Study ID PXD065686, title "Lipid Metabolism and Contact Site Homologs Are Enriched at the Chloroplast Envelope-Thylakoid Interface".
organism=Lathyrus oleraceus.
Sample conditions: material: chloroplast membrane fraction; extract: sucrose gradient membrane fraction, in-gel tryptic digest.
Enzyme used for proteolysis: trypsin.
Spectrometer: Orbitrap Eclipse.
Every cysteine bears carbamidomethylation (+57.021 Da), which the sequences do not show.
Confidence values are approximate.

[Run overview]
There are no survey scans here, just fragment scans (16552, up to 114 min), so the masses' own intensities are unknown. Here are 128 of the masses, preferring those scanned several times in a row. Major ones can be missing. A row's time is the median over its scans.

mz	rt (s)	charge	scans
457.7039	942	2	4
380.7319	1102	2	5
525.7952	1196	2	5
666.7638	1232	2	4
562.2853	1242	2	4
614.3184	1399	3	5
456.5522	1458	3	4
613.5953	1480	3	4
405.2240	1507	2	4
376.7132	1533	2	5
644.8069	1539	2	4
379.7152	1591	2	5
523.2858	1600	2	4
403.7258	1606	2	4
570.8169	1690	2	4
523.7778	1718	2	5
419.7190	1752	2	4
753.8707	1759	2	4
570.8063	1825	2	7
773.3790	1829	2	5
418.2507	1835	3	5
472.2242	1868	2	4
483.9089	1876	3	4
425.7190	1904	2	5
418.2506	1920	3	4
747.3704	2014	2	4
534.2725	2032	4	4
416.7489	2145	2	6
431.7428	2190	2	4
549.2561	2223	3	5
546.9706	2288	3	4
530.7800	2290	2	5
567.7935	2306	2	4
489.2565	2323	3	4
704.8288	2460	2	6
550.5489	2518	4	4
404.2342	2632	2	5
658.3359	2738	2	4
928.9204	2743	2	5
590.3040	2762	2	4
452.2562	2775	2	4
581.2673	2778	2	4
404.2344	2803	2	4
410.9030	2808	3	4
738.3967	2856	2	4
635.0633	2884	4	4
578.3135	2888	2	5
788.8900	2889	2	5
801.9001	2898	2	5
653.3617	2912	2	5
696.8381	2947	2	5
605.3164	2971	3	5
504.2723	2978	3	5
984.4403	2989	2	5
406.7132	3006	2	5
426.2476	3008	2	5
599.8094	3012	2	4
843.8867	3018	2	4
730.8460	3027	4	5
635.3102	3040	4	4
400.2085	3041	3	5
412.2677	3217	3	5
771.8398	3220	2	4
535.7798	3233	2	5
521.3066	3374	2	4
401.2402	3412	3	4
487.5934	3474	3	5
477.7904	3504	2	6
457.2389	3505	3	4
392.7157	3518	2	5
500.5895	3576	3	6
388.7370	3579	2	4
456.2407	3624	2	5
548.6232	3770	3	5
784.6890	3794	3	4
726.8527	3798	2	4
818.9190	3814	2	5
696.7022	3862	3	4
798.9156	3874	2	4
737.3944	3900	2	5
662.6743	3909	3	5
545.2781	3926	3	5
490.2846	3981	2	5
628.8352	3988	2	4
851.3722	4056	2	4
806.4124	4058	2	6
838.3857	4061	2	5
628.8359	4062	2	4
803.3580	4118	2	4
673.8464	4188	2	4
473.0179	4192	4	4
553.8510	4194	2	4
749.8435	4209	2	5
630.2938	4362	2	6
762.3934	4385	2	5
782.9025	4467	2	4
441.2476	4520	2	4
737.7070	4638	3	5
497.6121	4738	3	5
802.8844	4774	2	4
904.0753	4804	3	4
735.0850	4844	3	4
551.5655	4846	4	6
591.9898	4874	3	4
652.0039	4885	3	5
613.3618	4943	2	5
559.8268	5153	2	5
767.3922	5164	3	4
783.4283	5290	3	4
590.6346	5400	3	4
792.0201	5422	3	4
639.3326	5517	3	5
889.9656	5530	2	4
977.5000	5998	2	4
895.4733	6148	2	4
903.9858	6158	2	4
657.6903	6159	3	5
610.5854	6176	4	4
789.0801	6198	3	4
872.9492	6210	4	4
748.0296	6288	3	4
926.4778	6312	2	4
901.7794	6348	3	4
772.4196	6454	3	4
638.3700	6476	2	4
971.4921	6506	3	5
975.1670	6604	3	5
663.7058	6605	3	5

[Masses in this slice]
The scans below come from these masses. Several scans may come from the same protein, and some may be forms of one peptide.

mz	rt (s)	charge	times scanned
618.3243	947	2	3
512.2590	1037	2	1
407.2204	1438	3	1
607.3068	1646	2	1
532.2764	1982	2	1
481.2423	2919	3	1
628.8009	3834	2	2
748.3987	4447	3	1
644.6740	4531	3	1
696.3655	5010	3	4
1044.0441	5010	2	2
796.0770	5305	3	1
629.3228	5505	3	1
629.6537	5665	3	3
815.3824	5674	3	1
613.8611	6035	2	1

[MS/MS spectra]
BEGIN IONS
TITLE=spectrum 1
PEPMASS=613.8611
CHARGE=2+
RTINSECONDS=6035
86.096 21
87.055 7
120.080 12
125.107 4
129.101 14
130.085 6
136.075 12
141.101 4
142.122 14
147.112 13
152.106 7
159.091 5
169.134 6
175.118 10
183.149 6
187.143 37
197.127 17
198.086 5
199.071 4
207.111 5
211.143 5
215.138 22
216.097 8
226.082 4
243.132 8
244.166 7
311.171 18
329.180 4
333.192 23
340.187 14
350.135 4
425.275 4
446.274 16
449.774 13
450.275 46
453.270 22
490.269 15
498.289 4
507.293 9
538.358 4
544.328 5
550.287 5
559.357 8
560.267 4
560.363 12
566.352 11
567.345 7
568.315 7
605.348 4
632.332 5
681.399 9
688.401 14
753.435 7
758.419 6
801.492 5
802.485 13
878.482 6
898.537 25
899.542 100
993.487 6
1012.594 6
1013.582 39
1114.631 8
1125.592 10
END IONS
Peptide: LTNPLEIIWK (confident)
Annotated peaks: 147.112 y1, 333.192 y2, 446.274 y3, 559.357 y4, 688.401 y5, 801.492 y6, 898.537 y7, 449.774 y7++, 215.138 b2, 329.180 b3, 129.101 y1-H2O, 130.085 y1-NH3, 197.127 b2-H2O, 311.171 b3-H2O, 187.143 a2, 605.348 precursor-NH3++, 340.187 internal PLE, 453.270 internal PLEI, 566.352 internal PLEII, 86.096 immonium L/I, 87.055 immonium N, 159.091 immonium W

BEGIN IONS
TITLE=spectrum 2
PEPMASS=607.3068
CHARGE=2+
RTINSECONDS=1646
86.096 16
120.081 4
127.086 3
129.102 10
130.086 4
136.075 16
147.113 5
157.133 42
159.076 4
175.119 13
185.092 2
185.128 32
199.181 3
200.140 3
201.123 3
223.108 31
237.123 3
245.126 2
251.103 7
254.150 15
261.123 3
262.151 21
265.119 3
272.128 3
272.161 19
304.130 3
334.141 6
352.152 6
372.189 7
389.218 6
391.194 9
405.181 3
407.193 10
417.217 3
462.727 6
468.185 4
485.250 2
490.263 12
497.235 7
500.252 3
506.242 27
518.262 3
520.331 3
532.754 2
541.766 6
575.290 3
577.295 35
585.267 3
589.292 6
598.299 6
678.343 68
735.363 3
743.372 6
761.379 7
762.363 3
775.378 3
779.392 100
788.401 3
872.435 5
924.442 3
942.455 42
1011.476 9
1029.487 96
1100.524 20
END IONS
Peptide: LASYTTSVESR (confident)
Annotated peaks: 175.119 y1, 262.151 y2, 391.194 y3, 490.263 y4, 577.295 y5, 678.343 y6, 779.392 y7, 942.455 y8, 1029.487 y9, 1100.524 y10, 185.128 b2, 272.161 b3, 245.126 y2-NH3, 761.379 y7-H2O, 762.363 y7-NH3, 924.442 y8-H2O, 462.727 y8-H2O++, 1011.476 y9-H2O, 506.242 y9-H2O++, 541.766 y10-H2O++, 254.150 b3-H2O, 417.217 b4-H2O, 518.262 b5-H2O, 157.133 a2, 598.299 precursor-H2O++, 159.076 internal AS, 223.108 internal SY-CO, 237.123 internal YT-CO, 251.103 internal SY, 265.119 internal YT, 334.141 internal SYT-H2O, 352.152 internal SYT, 86.096 immonium L/I, 136.075 immonium Y

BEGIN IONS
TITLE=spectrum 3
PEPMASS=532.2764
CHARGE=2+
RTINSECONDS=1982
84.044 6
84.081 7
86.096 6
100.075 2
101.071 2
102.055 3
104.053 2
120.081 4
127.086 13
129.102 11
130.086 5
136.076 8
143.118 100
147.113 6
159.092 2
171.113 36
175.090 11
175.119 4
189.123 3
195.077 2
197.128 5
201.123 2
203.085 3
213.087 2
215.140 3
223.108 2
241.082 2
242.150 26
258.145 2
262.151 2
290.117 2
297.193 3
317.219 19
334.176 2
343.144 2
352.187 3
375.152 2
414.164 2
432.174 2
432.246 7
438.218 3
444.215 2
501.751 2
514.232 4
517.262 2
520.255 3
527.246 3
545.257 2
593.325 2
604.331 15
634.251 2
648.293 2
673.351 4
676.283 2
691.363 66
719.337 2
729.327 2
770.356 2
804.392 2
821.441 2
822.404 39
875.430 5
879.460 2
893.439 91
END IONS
Peptide: AVAMSATDGLK (confident)
Annotated peaks: 147.113 y1, 317.219 y3, 432.246 y4, 604.331 y6, 691.363 y7, 822.404 y8, 893.439 y9, 171.113 b2, 242.150 b3, 129.102 y1-H2O, 130.086 y1-NH3, 258.145 y5-H2O++, 673.351 y7-H2O, 804.392 y8-H2O, 875.430 y9-H2O, 438.218 y9-H2O++, 729.327 b8-H2O, 143.118 a2, 175.090 internal AM-CO, 203.085 internal AM, 290.117 internal AMS, 375.152 internal SATD, 84.081 immonium K-NH3, 86.096 immonium L/I, 104.053 immonium M

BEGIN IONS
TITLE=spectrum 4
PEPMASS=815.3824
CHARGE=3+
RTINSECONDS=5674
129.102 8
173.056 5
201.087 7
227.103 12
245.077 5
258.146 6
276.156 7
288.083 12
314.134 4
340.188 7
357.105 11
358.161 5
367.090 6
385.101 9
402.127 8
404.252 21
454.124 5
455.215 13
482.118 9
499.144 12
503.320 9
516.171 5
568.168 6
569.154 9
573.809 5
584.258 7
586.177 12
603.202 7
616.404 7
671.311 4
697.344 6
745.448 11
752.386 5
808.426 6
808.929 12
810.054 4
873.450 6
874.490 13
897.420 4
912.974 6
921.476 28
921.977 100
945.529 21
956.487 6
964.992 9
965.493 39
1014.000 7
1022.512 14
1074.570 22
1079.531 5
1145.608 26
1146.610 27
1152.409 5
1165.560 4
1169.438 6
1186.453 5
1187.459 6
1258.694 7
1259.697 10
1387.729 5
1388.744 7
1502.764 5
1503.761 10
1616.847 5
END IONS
Peptide: N(deam)GDNNSPELDELAEAEELVKEK (fairly confident)
Annotated peaks: 276.156 y2, 404.252 y3, 503.320 y4, 616.404 y5, 745.448 y6, 874.490 y7, 945.529 y8, 1074.570 y9, 1145.608 y10, 1258.694 y11, 1387.729 y12, 1502.764 y13, 808.426 y14++, 921.476 y16++, 964.992 y17++, 173.056 b2, 288.083 b3, 402.127 b4, 516.171 b5, 603.202 b6, 1186.453 b11, 129.102 y1-H2O, 258.146 y2-H2O, 956.487 y17-NH3++, 385.101 b4-NH3, 499.144 b5-NH3, 586.177 b6-NH3, 201.087 internal AE, 227.103 internal PE, 245.077 internal DE, 314.134 internal SPE, 340.188 internal PEL, 358.161 internal ELD, 455.215 internal PELD, 584.258 internal PELDE, 697.344 internal PELDEL, 1146.610 y10 M+1, 1187.459 b11 M+1, 1259.697 y11 M+1, 1388.744 y12 M+1

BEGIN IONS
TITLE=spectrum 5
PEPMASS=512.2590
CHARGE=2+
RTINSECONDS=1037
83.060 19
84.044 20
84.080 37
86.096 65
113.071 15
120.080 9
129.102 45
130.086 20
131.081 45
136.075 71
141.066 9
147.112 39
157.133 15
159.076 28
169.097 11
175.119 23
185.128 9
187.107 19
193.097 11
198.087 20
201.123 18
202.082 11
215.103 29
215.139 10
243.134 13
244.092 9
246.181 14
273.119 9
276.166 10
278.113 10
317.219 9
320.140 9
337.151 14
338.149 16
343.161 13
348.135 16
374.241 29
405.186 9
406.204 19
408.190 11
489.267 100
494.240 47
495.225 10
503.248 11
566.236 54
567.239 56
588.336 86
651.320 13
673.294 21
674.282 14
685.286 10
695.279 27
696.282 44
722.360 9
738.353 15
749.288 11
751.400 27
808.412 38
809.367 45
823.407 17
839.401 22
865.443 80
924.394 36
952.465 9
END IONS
Peptide: ASGGYVN(deam)GAVK (confident)
Annotated peaks: 147.112 y1, 246.181 y2, 317.219 y3, 374.241 y4, 489.267 y5, 588.336 y6, 751.400 y7, 808.412 y8, 865.443 y9, 952.465 y10, 159.076 b2, 273.119 b4, 129.102 y1-H2O, 130.086 y1-NH3, 141.066 b2-H2O, 198.087 b3-H2O, 131.081 a2, 503.248 precursor-H2O++, 187.107 internal VN(deam)-CO, 202.082 internal SGG, 215.103 internal VN(deam), 244.092 internal N(deam)GA, 278.113 internal GGY, 343.161 internal VN(deam)GA, 84.080 immonium K-NH3, 136.075 immonium Y

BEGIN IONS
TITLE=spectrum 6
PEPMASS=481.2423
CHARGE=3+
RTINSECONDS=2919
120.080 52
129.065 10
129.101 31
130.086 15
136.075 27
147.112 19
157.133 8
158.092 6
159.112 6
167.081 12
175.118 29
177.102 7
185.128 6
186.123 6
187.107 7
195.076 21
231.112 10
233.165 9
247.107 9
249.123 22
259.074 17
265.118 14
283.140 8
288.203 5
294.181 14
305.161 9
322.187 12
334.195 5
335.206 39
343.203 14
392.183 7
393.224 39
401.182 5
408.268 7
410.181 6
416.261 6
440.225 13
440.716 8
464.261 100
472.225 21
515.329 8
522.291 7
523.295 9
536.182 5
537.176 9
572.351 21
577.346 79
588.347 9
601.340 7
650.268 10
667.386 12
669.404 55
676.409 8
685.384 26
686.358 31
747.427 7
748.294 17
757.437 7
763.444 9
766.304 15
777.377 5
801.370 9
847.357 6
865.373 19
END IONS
Peptide: GKSDM(ox)GSSVLAAFR (confident)
Annotated peaks: 175.118 y1, 322.187 y2, 393.224 y3, 464.261 y4, 577.346 y5, 676.409 y6, 763.444 y7, 186.123 b2, 766.304 b8, 865.373 b9, 158.092 y1-NH3, 305.161 y2-NH3, 748.294 b8-H2O, 801.370 b9-CH4SO, 847.357 b9-H2O, 120.080 immonium F

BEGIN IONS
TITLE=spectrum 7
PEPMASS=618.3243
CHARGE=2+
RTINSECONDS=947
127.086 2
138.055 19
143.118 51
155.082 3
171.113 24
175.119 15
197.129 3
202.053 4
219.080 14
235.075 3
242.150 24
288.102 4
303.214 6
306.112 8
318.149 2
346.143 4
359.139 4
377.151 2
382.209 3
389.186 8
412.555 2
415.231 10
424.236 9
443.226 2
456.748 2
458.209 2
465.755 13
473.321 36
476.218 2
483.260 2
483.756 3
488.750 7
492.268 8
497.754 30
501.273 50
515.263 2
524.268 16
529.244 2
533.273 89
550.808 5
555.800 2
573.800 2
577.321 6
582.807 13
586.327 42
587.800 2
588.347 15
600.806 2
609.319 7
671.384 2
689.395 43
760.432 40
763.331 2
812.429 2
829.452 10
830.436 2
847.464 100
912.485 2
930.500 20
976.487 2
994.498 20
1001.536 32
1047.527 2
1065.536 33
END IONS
Compared with scan 3, the neutral mass is about 172.10 Da heavier. Shared peaks include scan 3's b2 and b3. Shifted by that mass: that scan's y8 to 994.498 (y9 here), y9 to 1065.536 (y10 here).
Peptide: AVAM(ox)SATDGLKR (confident)
Annotated peaks: 175.119 y1, 303.214 y2, 473.321 y4, 588.347 y5, 689.395 y6, 760.432 y7, 847.464 y8, 424.236 y8++, 994.498 y9, 497.754 y9++, 1065.536 y10, 533.273 y10++, 582.807 y11++, 171.113 b2, 242.150 b3, 389.186 b4, 476.218 b5, 763.331 b8, 671.384 y6-H2O, 829.452 y8-H2O, 830.436 y8-NH3, 415.231 y8-H2O++, 930.500 y9-CH4SO, 976.487 y9-H2O, 465.755 y9-CH4SO++, 488.750 y9-H2O++, 1001.536 y10-CH4SO, 1047.527 y10-H2O, 501.273 y10-CH4SO++, 524.268 y10-H2O++, 550.808 y11-CH4SO++, 573.800 y11-H2O++, 458.209 b5-H2O, 483.260 b6-CH4SO, 529.244 b6-H2O, 143.118 a2, 586.327 precursor-CH4SO++, 609.319 precursor-H2O++, 219.080 internal AM(ox), 235.075 internal M(ox)S, 288.102 internal AM(ox)S-H2O, 306.112 internal AM(ox)S, 318.149 internal VAM(ox), 377.151 internal AM(ox)SA

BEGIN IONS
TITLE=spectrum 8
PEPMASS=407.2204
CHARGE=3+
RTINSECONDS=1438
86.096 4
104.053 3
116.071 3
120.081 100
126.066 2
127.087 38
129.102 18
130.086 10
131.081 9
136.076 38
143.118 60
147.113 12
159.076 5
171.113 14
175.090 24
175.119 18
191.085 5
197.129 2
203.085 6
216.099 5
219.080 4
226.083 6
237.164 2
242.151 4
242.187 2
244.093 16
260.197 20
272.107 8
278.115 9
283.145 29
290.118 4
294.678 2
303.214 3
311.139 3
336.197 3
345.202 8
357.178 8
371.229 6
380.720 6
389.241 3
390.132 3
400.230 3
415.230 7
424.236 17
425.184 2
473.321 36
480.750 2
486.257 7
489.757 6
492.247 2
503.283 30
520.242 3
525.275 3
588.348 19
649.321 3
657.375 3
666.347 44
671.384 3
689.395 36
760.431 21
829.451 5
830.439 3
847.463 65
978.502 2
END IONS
Compared with scan 7, the neutral mass is about 15.99 Da lighter. Shared peaks include that scan's y1, y2, y4, y5, y6, y7, y8 and y8++. Shifted by that mass, divided by the ion's charge: scan 7's y9 to 978.502, y9++ to 489.757, y10++ to 525.275.
Peptide: AVAMSATDGLKR (confident)
Annotated peaks: 175.119 y1, 303.214 y2, 473.321 y4, 237.164 y4++, 588.348 y5, 294.678 y5++, 689.395 y6, 345.202 y6++, 760.431 y7, 380.720 y7++, 847.463 y8, 424.236 y8++, 978.502 y9, 489.757 y9++, 525.275 y10++, 171.113 b2, 242.151 b3, 671.384 y6-H2O, 336.197 y6-H2O++, 829.451 y8-H2O, 830.439 y8-NH3, 415.230 y8-H2O++, 480.750 y9-H2O++, 143.118 a2, 131.081 internal SA-CO, 159.076 internal SA, 175.090 internal AM-CO, 191.085 internal MS-CO, 203.085 internal AM, 219.080 internal MS, 242.187 internal LK, 272.107 internal AMS-H2O, 290.118 internal AMS, 86.096 immonium L/I, 104.053 immonium M

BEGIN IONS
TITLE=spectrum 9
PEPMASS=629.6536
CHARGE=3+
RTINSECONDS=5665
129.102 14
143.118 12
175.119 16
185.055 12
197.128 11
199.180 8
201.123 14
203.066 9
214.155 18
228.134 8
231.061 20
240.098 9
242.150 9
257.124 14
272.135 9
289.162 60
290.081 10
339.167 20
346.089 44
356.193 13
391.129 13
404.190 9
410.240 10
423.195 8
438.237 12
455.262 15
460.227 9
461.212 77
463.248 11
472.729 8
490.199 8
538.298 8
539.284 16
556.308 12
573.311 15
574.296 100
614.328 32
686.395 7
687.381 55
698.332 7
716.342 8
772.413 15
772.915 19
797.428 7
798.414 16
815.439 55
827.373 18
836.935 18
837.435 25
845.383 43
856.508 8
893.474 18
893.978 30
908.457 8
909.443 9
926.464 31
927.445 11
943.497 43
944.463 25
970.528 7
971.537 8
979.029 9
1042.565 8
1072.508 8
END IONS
Peptide: QINVTCEVQQLLGN(deam)NR (confident)
Annotated peaks: 175.119 y1, 289.162 y2, 404.190 y3, 461.212 y4, 574.296 y5, 687.381 y6, 815.439 y7, 943.497 y8, 1042.565 y9, 242.150 b2, 356.193 b3, 455.262 b4, 556.308 b5, 716.342 b6, 845.383 b7, 1072.508 b9, 272.135 y2-NH3, 798.414 y7-NH3, 926.464 y8-NH3, 339.167 b3-NH3, 438.237 b4-NH3, 538.298 b5-H2O, 539.284 b5-NH3, 698.332 b6-H2O, 827.373 b7-H2O, 214.155 a2, 201.123 internal VT, 228.134 internal IN, 257.124 internal QQ, 290.081 internal CE, 391.129 internal TCE, 490.199 internal VTCE

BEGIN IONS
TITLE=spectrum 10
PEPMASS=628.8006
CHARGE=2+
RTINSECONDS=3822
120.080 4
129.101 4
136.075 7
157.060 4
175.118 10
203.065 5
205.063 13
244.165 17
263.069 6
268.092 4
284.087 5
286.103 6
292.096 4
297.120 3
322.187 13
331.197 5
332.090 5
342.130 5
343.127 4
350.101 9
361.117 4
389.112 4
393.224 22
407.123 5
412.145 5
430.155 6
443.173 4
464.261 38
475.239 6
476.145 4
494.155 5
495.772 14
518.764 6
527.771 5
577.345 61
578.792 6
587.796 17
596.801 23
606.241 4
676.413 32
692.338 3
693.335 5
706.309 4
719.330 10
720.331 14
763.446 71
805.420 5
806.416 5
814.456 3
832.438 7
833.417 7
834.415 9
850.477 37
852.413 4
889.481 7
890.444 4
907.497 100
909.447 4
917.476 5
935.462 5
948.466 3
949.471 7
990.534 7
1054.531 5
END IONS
Relative to scan 6, this peptide measures about 185.12 Da lighter. Shared peaks include scan 6's y1, y2, y3, y4, y5, y6 and y7.
Peptide: SDM(ox)GSSVLAAFR (confident)
Annotated peaks: 175.118 y1, 322.187 y2, 393.224 y3, 464.261 y4, 577.345 y5, 676.413 y6, 763.446 y7, 850.477 y8, 907.497 y9, 1054.531 y10, 527.771 y10++, 203.065 b2, 350.101 b3, 407.123 b4, 494.155 b5, 889.481 y9-H2O, 990.534 y10-CH4SO, 495.772 y10-CH4SO++, 518.764 y10-H2O++, 286.103 b3-CH4SO, 332.090 b3-H2O, 343.127 b4-CH4SO, 389.112 b4-H2O, 430.155 b5-CH4SO, 476.145 b5-H2O, 596.801 precursor-CH4SO++, 205.063 internal M(ox)G, 263.069 internal DM(ox), 292.096 internal M(ox)GS, 120.080 immonium F

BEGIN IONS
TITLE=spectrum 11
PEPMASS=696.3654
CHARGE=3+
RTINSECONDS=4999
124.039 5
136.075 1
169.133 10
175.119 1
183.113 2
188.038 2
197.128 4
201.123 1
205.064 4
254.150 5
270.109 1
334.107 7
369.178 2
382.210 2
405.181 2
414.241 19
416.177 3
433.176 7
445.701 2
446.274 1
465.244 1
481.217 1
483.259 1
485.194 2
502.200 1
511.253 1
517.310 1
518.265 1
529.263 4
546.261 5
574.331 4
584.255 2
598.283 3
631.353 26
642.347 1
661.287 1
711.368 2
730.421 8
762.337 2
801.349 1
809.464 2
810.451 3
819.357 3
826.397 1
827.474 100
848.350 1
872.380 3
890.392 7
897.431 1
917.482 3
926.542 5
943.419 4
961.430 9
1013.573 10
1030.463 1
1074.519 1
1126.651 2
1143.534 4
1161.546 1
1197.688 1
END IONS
Peptide: GM(ox)EVIDTGAALSVPVGGATLGR (confident)
Annotated peaks: 175.119 y1, 446.274 y4, 517.310 y5, 574.331 y6, 631.353 y7, 730.421 y8, 827.474 y9, 414.241 y9++, 926.542 y10, 1013.573 y11, 1126.651 y12, 1197.688 y13, 205.064 b2, 334.107 b3, 433.176 b4, 546.261 b5, 661.287 b6, 762.337 b7, 819.357 b8, 890.392 b9, 961.430 b10, 1074.519 b11, 1161.546 b12, 809.464 y9-H2O, 810.451 y9-NH3, 270.109 b3-CH4SO, 369.178 b4-CH4SO, 801.349 b8-H2O, 826.397 b9-CH4SO, 872.380 b9-H2O, 897.431 b10-CH4SO, 943.419 b10-H2O, 1143.534 b12-H2O, 405.181 a4, 518.265 a5, 169.133 internal VP-CO, 183.113 internal LS-H2O, 197.128 internal VP, 201.123 internal LS, 254.150 internal PVG, 382.210 internal PVGGA, 483.259 internal PVGGAT

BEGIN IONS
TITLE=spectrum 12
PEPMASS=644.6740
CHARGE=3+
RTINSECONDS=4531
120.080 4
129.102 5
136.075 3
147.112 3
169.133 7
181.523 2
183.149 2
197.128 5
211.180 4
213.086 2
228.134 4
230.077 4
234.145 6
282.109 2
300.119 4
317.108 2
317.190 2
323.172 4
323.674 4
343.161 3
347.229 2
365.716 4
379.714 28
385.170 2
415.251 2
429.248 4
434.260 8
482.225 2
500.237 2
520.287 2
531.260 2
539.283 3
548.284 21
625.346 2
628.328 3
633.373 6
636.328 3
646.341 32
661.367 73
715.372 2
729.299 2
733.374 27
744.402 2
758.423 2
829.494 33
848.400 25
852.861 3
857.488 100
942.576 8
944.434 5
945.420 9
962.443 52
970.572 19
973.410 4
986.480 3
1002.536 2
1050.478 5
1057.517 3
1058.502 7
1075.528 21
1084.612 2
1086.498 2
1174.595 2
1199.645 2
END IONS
Peptide: YRVEIPVINDSPDSLSK (confident)
Annotated peaks: 147.112 y1, 234.145 y2, 347.229 y3, 434.260 y4, 646.341 y6, 323.674 y6++, 733.374 y7, 848.400 y8, 962.443 y9, 1075.528 y10, 1174.595 y11, 636.328 y12++, 548.284 b4, 661.367 b5, 758.423 b6, 379.714 b6++, 857.488 b7, 429.248 b7++, 970.572 b8, 1084.612 b9, 1199.645 b10, 129.102 y1-H2O, 628.328 y6-H2O, 944.434 y9-H2O, 945.420 y9-NH3, 1057.517 y10-H2O, 1058.502 y10-NH3, 531.260 b4-NH3, 520.287 a4, 633.373 a5, 829.494 a7, 942.576 a8, 169.133 internal PV-CO, 197.128 internal PV, 213.086 internal PD, 228.134 internal IN, 230.077 internal ND, 282.109 internal DSP-H2O, 300.119 internal DSP, 317.108 internal NDS, 343.161 internal IND, 500.237 internal PDSLS, 539.283 internal PVIND, 136.075 immonium Y

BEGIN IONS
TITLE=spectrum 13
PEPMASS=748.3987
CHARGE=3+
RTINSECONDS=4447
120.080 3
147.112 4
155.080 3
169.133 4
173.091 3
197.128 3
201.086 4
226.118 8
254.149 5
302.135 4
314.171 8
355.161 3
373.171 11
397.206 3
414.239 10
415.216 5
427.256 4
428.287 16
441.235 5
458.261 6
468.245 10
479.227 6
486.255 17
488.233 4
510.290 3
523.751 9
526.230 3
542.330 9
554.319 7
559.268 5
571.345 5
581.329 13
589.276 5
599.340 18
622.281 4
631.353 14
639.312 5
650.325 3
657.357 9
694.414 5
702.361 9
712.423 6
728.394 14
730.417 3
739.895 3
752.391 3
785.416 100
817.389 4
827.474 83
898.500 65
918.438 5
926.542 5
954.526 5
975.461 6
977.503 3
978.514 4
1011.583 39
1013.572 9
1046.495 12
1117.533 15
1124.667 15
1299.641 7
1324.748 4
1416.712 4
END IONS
Relative to scan 11, the neutral mass is about 156.10 Da heavier. The peaks in common include that scan's y7, y8, y9, y9++, y10 and y11. Moved by the same mass: scan 11's b4 to 589.276 (b5 here), b5 to 702.361 (b6 here), b6 to 817.389 (b7 here), b7 to 918.438 (b8 here), b8 to 975.461 (b9 here).
Peptide: RGM(ox)EVIDTGAALSVPVGGATLGR (confident)
Annotated peaks: 631.353 y7, 730.417 y8, 827.474 y9, 414.239 y9++, 926.542 y10, 1013.572 y11, 589.276 b5, 702.361 b6, 817.389 b7, 918.438 b8, 975.461 b9, 488.233 b9++, 1046.495 b10, 523.751 b10++, 1117.533 b11, 559.268 b11++, 1416.712 b14, 479.227 b9-H2O++, 1299.641 b13-H2O, 650.325 b13-H2O++, 254.149 internal PVG
Another precursor seems to contribute: ATAELLLGADNPAIK, 2+, precursor 748.92. Ions: 147.112 y1, 173.091 b2, 373.171 b4, 428.287 y4, 486.255 b5, 542.330 y5, 599.340 b6, 657.357 y6, 712.423 b7, 728.394 y7, 785.416 y8, 898.500 y9, 1011.583 y10, 1124.667 y11, 1324.748 y13

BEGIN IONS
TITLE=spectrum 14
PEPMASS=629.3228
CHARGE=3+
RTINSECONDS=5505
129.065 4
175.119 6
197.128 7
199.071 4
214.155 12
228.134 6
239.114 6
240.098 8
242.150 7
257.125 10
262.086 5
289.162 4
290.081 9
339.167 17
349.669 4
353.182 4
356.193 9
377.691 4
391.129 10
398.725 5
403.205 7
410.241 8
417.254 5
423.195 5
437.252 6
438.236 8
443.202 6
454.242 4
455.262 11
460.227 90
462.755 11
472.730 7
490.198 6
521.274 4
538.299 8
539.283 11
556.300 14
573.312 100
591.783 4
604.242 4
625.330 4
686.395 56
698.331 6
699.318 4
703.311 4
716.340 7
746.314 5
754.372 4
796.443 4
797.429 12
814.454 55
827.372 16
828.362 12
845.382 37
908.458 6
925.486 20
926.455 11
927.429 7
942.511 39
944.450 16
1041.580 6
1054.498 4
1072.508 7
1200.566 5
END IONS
Relative to scan 9, this peptide measures about 0.99 Da lighter. Shared peaks include that scan's b2, b3, b4, b6, b7, b9, y1 and y2. Shifted by that mass: scan 9's y3 to 403.205, y4 to 460.227, y5 to 573.312, y6 to 686.395, y7 to 814.454.
Peptide: QINVTCEVQQLLGNNR (confident)
Annotated peaks: 175.119 y1, 289.162 y2, 403.205 y3, 460.227 y4, 573.312 y5, 686.395 y6, 814.454 y7, 942.511 y8, 1041.580 y9, 242.150 b2, 356.193 b3, 455.262 b4, 716.340 b6, 845.382 b7, 944.450 b8, 1072.508 b9, 1200.566 b10, 443.202 y4-NH3, 797.429 y7-NH3, 925.486 y8-NH3, 339.167 b3-NH3, 437.252 b4-H2O, 438.236 b4-NH3, 538.299 b5-H2O, 539.283 b5-NH3, 698.331 b6-H2O, 699.318 b6-NH3, 827.372 b7-H2O, 828.362 b7-NH3, 927.429 b8-NH3, 1054.498 b9-H2O, 214.155 a2, 228.134 internal IN, 257.125 internal QQ, 262.086 internal TC, 290.081 internal CE, 391.129 internal TCE, 490.198 internal VTCE

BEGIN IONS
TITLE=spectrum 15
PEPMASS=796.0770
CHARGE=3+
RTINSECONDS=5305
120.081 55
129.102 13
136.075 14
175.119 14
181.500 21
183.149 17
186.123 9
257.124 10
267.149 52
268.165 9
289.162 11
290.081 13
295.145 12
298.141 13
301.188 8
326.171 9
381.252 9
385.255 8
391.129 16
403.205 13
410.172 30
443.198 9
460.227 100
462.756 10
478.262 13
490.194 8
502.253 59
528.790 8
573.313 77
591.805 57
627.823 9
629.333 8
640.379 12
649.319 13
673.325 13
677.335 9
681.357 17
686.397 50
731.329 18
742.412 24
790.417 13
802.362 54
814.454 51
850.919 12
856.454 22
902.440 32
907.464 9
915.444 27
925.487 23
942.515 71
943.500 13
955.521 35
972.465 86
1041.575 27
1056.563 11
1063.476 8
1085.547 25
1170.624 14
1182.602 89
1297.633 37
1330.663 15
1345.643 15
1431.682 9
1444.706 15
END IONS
Compared with scan 14, the neutral mass is about 500.26 Da heavier. Shared peaks include scan 14's y2, y3, y4, y5, y6, y7, y8 and y9. Moved by the same mass: that scan's b2 to 742.412 (b7 here), b3 to 856.454 (b8 here), b4 to 955.521 (b9 here), b7 to 1345.643 (b12 here), b8 to 1444.706 (b13 here).
Peptide: DTVGKQINVTCEVQQLLGNNR (confident)
Annotated peaks: 175.119 y1, 289.162 y2, 403.205 y3, 460.227 y4, 573.313 y5, 686.397 y6, 814.454 y7, 942.515 y8, 1041.575 y9, 1170.624 y10, 1330.663 y11, 1431.682 y12, 629.333 b6, 742.412 b7, 856.454 b8, 955.521 b9, 478.262 b9++, 1056.563 b10, 528.790 b10++, 1345.643 b12, 673.325 b12++, 1444.706 b13, 850.919 b15++, 907.464 b16++, 443.198 y4-NH3, 925.487 y8-NH3, 298.141 b3-H2O, 186.123 internal GK, 257.124 internal QQ, 290.081 internal CE, 391.129 internal TCE, 490.194 internal VTCE
Another precursor seems to contribute: FFDPLGLANDPEEK, 2+, precursor 796.39. Ions: 295.145 b2, 410.172 b3, 502.253 y4, 677.335 b6, 790.417 b7, 802.362 y7, 915.444 y8, 972.465 y9, 1085.547 y10, 1182.602 y11, 1297.633 y12

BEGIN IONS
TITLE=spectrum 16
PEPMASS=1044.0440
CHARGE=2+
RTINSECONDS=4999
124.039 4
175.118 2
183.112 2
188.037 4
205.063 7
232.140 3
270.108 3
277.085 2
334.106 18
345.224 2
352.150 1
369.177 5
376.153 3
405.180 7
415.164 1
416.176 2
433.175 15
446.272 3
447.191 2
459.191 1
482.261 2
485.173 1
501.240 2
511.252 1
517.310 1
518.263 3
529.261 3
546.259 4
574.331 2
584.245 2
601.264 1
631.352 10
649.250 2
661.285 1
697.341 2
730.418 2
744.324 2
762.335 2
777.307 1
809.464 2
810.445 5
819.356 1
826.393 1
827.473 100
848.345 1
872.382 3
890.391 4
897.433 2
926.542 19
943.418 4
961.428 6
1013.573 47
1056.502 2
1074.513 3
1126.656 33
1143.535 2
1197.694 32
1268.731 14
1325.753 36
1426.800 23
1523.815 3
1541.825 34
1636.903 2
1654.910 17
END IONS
The same neutral mass as scan 11, in a different charge state and at about the same time. The peaks in common include scan 11's y6, y7, y8, y9, y10, y11, y12 and y13.
Peptide: GM(ox)EVIDTGAALSVPVGGATLGR (confident)
Annotated peaks: 175.118 y1, 232.140 y2, 345.224 y3, 446.272 y4, 517.310 y5, 574.331 y6, 631.352 y7, 730.418 y8, 827.473 y9, 926.542 y10, 1013.573 y11, 1126.656 y12, 1197.694 y13, 1268.731 y14, 1325.753 y15, 1426.800 y16, 1541.825 y17, 1654.910 y18, 205.063 b2, 334.106 b3, 433.175 b4, 546.259 b5, 661.285 b6, 762.335 b7, 819.356 b8, 890.391 b9, 961.428 b10, 1074.513 b11, 809.464 y9-H2O, 810.445 y9-NH3, 1523.815 y17-H2O, 1636.903 y18-H2O, 270.108 b3-CH4SO, 369.177 b4-CH4SO, 415.164 b4-H2O, 482.261 b5-CH4SO, 744.324 b7-H2O, 826.393 b9-CH4SO, 872.382 b9-H2O, 897.433 b10-CH4SO, 943.418 b10-H2O, 1056.502 b11-H2O, 1143.535 b12-H2O, 405.180 a4, 518.263 a5, 277.085 internal M(ox)E, 376.153 internal M(ox)EV

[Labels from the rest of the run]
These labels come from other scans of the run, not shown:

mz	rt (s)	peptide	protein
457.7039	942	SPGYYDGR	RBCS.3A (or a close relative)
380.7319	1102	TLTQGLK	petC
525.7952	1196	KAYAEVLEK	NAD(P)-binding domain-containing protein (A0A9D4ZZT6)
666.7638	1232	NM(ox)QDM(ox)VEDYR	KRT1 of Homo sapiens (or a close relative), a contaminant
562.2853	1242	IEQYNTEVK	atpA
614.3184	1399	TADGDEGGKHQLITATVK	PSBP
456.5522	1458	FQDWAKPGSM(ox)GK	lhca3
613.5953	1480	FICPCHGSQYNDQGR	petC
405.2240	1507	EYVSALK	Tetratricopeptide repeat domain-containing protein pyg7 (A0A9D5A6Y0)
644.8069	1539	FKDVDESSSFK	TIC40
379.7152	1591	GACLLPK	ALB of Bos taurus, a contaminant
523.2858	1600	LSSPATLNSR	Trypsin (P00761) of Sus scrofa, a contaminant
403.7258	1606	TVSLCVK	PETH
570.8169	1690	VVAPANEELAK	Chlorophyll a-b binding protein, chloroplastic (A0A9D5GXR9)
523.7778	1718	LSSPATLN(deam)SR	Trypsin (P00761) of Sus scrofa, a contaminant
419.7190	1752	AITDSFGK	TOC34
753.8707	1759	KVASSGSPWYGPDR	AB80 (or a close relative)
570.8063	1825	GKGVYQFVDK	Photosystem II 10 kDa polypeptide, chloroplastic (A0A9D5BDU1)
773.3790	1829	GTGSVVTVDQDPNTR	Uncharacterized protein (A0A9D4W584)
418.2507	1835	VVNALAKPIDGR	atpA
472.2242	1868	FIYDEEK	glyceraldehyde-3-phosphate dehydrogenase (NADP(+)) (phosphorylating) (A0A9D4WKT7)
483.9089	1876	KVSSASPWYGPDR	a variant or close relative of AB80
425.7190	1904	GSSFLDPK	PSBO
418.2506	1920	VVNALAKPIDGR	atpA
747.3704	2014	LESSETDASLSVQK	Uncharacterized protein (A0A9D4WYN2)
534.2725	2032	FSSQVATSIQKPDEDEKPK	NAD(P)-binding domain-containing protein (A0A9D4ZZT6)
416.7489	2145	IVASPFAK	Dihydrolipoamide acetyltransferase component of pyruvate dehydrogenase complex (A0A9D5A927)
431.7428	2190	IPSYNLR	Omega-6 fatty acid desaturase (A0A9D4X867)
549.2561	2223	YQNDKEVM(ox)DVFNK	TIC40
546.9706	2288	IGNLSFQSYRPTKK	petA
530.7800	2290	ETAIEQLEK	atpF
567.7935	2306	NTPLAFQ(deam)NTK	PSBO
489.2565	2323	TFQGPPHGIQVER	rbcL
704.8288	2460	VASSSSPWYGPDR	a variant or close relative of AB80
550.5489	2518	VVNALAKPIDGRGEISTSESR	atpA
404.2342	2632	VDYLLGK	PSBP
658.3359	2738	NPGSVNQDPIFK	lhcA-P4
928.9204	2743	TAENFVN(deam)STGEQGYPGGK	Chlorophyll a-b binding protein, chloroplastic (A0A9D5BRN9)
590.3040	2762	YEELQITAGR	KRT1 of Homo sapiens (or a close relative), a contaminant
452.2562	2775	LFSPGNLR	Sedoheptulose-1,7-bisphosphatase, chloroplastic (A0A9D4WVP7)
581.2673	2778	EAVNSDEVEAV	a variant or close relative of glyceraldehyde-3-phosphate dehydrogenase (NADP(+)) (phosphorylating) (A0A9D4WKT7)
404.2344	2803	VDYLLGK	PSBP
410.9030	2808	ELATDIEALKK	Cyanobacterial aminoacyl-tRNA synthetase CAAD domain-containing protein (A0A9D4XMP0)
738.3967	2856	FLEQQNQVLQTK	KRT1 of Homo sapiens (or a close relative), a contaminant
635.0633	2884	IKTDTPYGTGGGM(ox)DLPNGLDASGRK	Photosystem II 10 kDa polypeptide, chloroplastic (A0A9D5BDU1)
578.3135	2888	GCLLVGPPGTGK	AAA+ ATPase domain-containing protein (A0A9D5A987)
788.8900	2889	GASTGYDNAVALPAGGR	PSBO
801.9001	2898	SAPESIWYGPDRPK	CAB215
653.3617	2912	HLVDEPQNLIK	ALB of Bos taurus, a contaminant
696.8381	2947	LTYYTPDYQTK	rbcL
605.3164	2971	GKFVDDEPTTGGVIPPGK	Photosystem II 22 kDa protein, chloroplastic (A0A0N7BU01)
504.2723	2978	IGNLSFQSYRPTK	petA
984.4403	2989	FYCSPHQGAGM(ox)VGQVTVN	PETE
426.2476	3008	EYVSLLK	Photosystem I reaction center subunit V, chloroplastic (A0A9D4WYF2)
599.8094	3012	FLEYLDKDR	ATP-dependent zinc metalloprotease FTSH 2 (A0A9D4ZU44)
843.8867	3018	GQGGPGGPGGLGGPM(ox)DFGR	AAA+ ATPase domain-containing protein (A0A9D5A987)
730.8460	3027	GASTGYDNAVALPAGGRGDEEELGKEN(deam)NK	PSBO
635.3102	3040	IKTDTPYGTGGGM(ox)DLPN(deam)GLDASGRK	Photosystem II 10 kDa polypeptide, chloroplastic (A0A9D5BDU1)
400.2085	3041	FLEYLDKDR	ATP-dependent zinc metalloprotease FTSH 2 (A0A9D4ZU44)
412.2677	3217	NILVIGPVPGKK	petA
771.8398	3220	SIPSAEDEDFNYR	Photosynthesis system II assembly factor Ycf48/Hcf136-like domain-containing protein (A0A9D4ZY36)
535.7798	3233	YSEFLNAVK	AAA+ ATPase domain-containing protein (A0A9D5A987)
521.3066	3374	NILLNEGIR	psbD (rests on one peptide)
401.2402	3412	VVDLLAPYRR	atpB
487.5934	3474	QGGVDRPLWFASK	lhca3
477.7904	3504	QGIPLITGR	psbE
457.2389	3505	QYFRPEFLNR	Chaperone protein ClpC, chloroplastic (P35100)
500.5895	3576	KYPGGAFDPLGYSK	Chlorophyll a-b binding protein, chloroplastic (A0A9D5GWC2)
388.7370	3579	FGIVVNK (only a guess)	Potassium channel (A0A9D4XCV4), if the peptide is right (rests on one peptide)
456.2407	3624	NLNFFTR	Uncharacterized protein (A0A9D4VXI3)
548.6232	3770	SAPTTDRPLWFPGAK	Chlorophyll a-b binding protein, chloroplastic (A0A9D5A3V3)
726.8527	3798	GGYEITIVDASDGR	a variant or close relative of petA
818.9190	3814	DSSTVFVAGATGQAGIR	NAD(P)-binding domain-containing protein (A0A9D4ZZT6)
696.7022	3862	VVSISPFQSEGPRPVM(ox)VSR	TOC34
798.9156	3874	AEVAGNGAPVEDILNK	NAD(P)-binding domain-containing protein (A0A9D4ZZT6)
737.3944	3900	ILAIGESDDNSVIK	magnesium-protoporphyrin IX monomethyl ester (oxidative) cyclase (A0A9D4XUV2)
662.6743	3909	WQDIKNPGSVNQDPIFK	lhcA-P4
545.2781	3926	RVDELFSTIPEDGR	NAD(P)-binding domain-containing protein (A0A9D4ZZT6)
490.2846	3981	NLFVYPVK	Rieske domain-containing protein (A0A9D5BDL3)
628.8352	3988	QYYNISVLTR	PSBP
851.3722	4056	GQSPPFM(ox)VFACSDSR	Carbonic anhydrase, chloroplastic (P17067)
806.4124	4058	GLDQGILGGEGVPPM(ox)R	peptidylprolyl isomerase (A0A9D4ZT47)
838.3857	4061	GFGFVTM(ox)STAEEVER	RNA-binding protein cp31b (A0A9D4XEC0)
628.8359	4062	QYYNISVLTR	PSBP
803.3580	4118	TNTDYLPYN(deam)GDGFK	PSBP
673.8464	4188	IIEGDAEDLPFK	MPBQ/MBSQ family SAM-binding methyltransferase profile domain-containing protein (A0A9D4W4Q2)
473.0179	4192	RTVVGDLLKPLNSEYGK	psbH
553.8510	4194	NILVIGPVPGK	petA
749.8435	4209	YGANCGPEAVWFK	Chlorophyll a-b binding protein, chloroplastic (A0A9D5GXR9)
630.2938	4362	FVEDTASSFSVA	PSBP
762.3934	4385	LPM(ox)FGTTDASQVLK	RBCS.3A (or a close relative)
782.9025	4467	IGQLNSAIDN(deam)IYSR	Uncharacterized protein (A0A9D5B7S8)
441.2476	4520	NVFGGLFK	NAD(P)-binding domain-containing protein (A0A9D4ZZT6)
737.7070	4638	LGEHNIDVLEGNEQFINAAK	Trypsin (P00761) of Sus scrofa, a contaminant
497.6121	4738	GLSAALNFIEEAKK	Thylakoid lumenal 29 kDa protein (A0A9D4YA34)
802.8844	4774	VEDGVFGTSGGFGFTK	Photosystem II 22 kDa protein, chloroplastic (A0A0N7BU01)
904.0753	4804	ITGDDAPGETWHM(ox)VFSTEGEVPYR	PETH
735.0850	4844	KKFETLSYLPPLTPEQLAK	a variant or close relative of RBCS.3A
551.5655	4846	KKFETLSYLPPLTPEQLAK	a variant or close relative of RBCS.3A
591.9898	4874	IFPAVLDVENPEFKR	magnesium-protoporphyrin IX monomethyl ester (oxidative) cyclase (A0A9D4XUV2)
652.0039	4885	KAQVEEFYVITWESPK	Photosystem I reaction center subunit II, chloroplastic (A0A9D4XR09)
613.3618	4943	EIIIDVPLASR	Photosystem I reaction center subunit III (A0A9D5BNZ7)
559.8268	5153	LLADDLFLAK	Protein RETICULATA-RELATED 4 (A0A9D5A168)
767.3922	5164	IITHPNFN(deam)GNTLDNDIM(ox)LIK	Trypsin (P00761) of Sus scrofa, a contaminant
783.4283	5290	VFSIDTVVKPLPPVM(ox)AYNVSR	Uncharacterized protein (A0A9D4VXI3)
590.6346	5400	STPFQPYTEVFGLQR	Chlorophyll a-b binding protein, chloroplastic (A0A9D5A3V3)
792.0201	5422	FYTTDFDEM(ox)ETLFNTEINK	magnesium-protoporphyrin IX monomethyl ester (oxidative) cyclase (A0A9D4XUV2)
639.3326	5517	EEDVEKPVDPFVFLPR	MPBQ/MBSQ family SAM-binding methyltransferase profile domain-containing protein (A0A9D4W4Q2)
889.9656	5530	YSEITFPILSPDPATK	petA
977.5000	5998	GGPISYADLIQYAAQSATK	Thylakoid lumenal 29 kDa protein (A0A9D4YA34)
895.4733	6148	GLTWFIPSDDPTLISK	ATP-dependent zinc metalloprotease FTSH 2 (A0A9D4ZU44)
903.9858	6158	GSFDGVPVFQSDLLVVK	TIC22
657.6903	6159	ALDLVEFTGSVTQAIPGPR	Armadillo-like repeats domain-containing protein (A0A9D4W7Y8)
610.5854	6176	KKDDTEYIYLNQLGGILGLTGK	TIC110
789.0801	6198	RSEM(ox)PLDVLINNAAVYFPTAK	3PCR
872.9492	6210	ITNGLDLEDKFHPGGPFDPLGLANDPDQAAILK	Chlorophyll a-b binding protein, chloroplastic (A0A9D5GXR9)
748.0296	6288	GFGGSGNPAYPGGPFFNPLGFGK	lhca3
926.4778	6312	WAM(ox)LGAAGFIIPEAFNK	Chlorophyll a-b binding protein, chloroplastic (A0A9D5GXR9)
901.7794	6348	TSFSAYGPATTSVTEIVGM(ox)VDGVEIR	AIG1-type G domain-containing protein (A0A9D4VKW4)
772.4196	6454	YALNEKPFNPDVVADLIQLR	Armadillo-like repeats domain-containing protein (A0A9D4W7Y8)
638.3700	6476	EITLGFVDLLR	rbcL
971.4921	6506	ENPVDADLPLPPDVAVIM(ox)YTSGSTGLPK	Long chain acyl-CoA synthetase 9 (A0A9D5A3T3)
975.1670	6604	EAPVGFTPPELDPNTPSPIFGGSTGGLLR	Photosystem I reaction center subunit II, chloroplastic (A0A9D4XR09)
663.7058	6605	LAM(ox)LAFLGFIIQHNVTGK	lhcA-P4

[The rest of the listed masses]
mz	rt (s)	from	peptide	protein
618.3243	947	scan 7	AVAM(ox)SATDGLKR	atpB
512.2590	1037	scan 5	ASGGYVN(deam)GAVK	Protein ACTIVITY OF BC1 COMPLEX KINASE 8 (A0A9D4WR81)
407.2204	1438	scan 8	AVAMSATDGLKR	atpB
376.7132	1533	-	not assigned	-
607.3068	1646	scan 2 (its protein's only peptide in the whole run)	LASYTTSVESR	Protein DJ-1 B (A0A9D4X3Y5) (rests on one peptide)
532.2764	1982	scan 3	AVAMSATDGLK	atpB
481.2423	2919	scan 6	GKSDM(ox)GSSVLAAFR	Uncharacterized protein (A0A9D5AH90)
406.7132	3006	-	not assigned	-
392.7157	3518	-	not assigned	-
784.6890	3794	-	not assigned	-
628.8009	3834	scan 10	SDM(ox)GSSVLAAFR	Uncharacterized protein (A0A9D5AH90)
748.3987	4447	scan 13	RGM(ox)EVIDTGAALSVPVGGATLGR	atpB
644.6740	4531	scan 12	YRVEIPVINDSPDSLSK	DUF1995 domain-containing protein (A0A9D4X4Q5)
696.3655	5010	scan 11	GM(ox)EVIDTGAALSVPVGGATLGR	atpB
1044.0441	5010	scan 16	GM(ox)EVIDTGAALSVPVGGATLGR	atpB
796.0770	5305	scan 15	DTVGKQINVTCEVQQLLGNNR	atpB
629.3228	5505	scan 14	QINVTCEVQQLLGNNR	atpB
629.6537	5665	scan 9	QINVTCEVQQLLGN(deam)NR	atpB
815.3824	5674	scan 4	N(deam)GDNNSPELDELAEAEELVKEK	GDT1 family protein (A0A9D4W3E5)
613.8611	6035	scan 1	LTNPLEIIWK	GDT1 family protein (A0A9D4W3E5)

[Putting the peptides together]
- Scans 1 and 4: 2 peptides of GDT1 family protein (KIW84_061298, A0A9D4W3E5). These scans cover residues 279-300 and 305-314 of its 395 residues.
- Scans 3, 7, 8, 9, 11, 13, 14, 15 and 16: 6 peptides of ATP synthase subunit beta, chloroplastic (atpB, P05037). These scans cover residues 53-73 and 76-109 of its 491 residues.
- Scans 6 and 10: 2 peptides of Uncharacterized protein (KIW84_053784, A0A9D5AH90). These scans cover residues 144-157 of its 232 residues.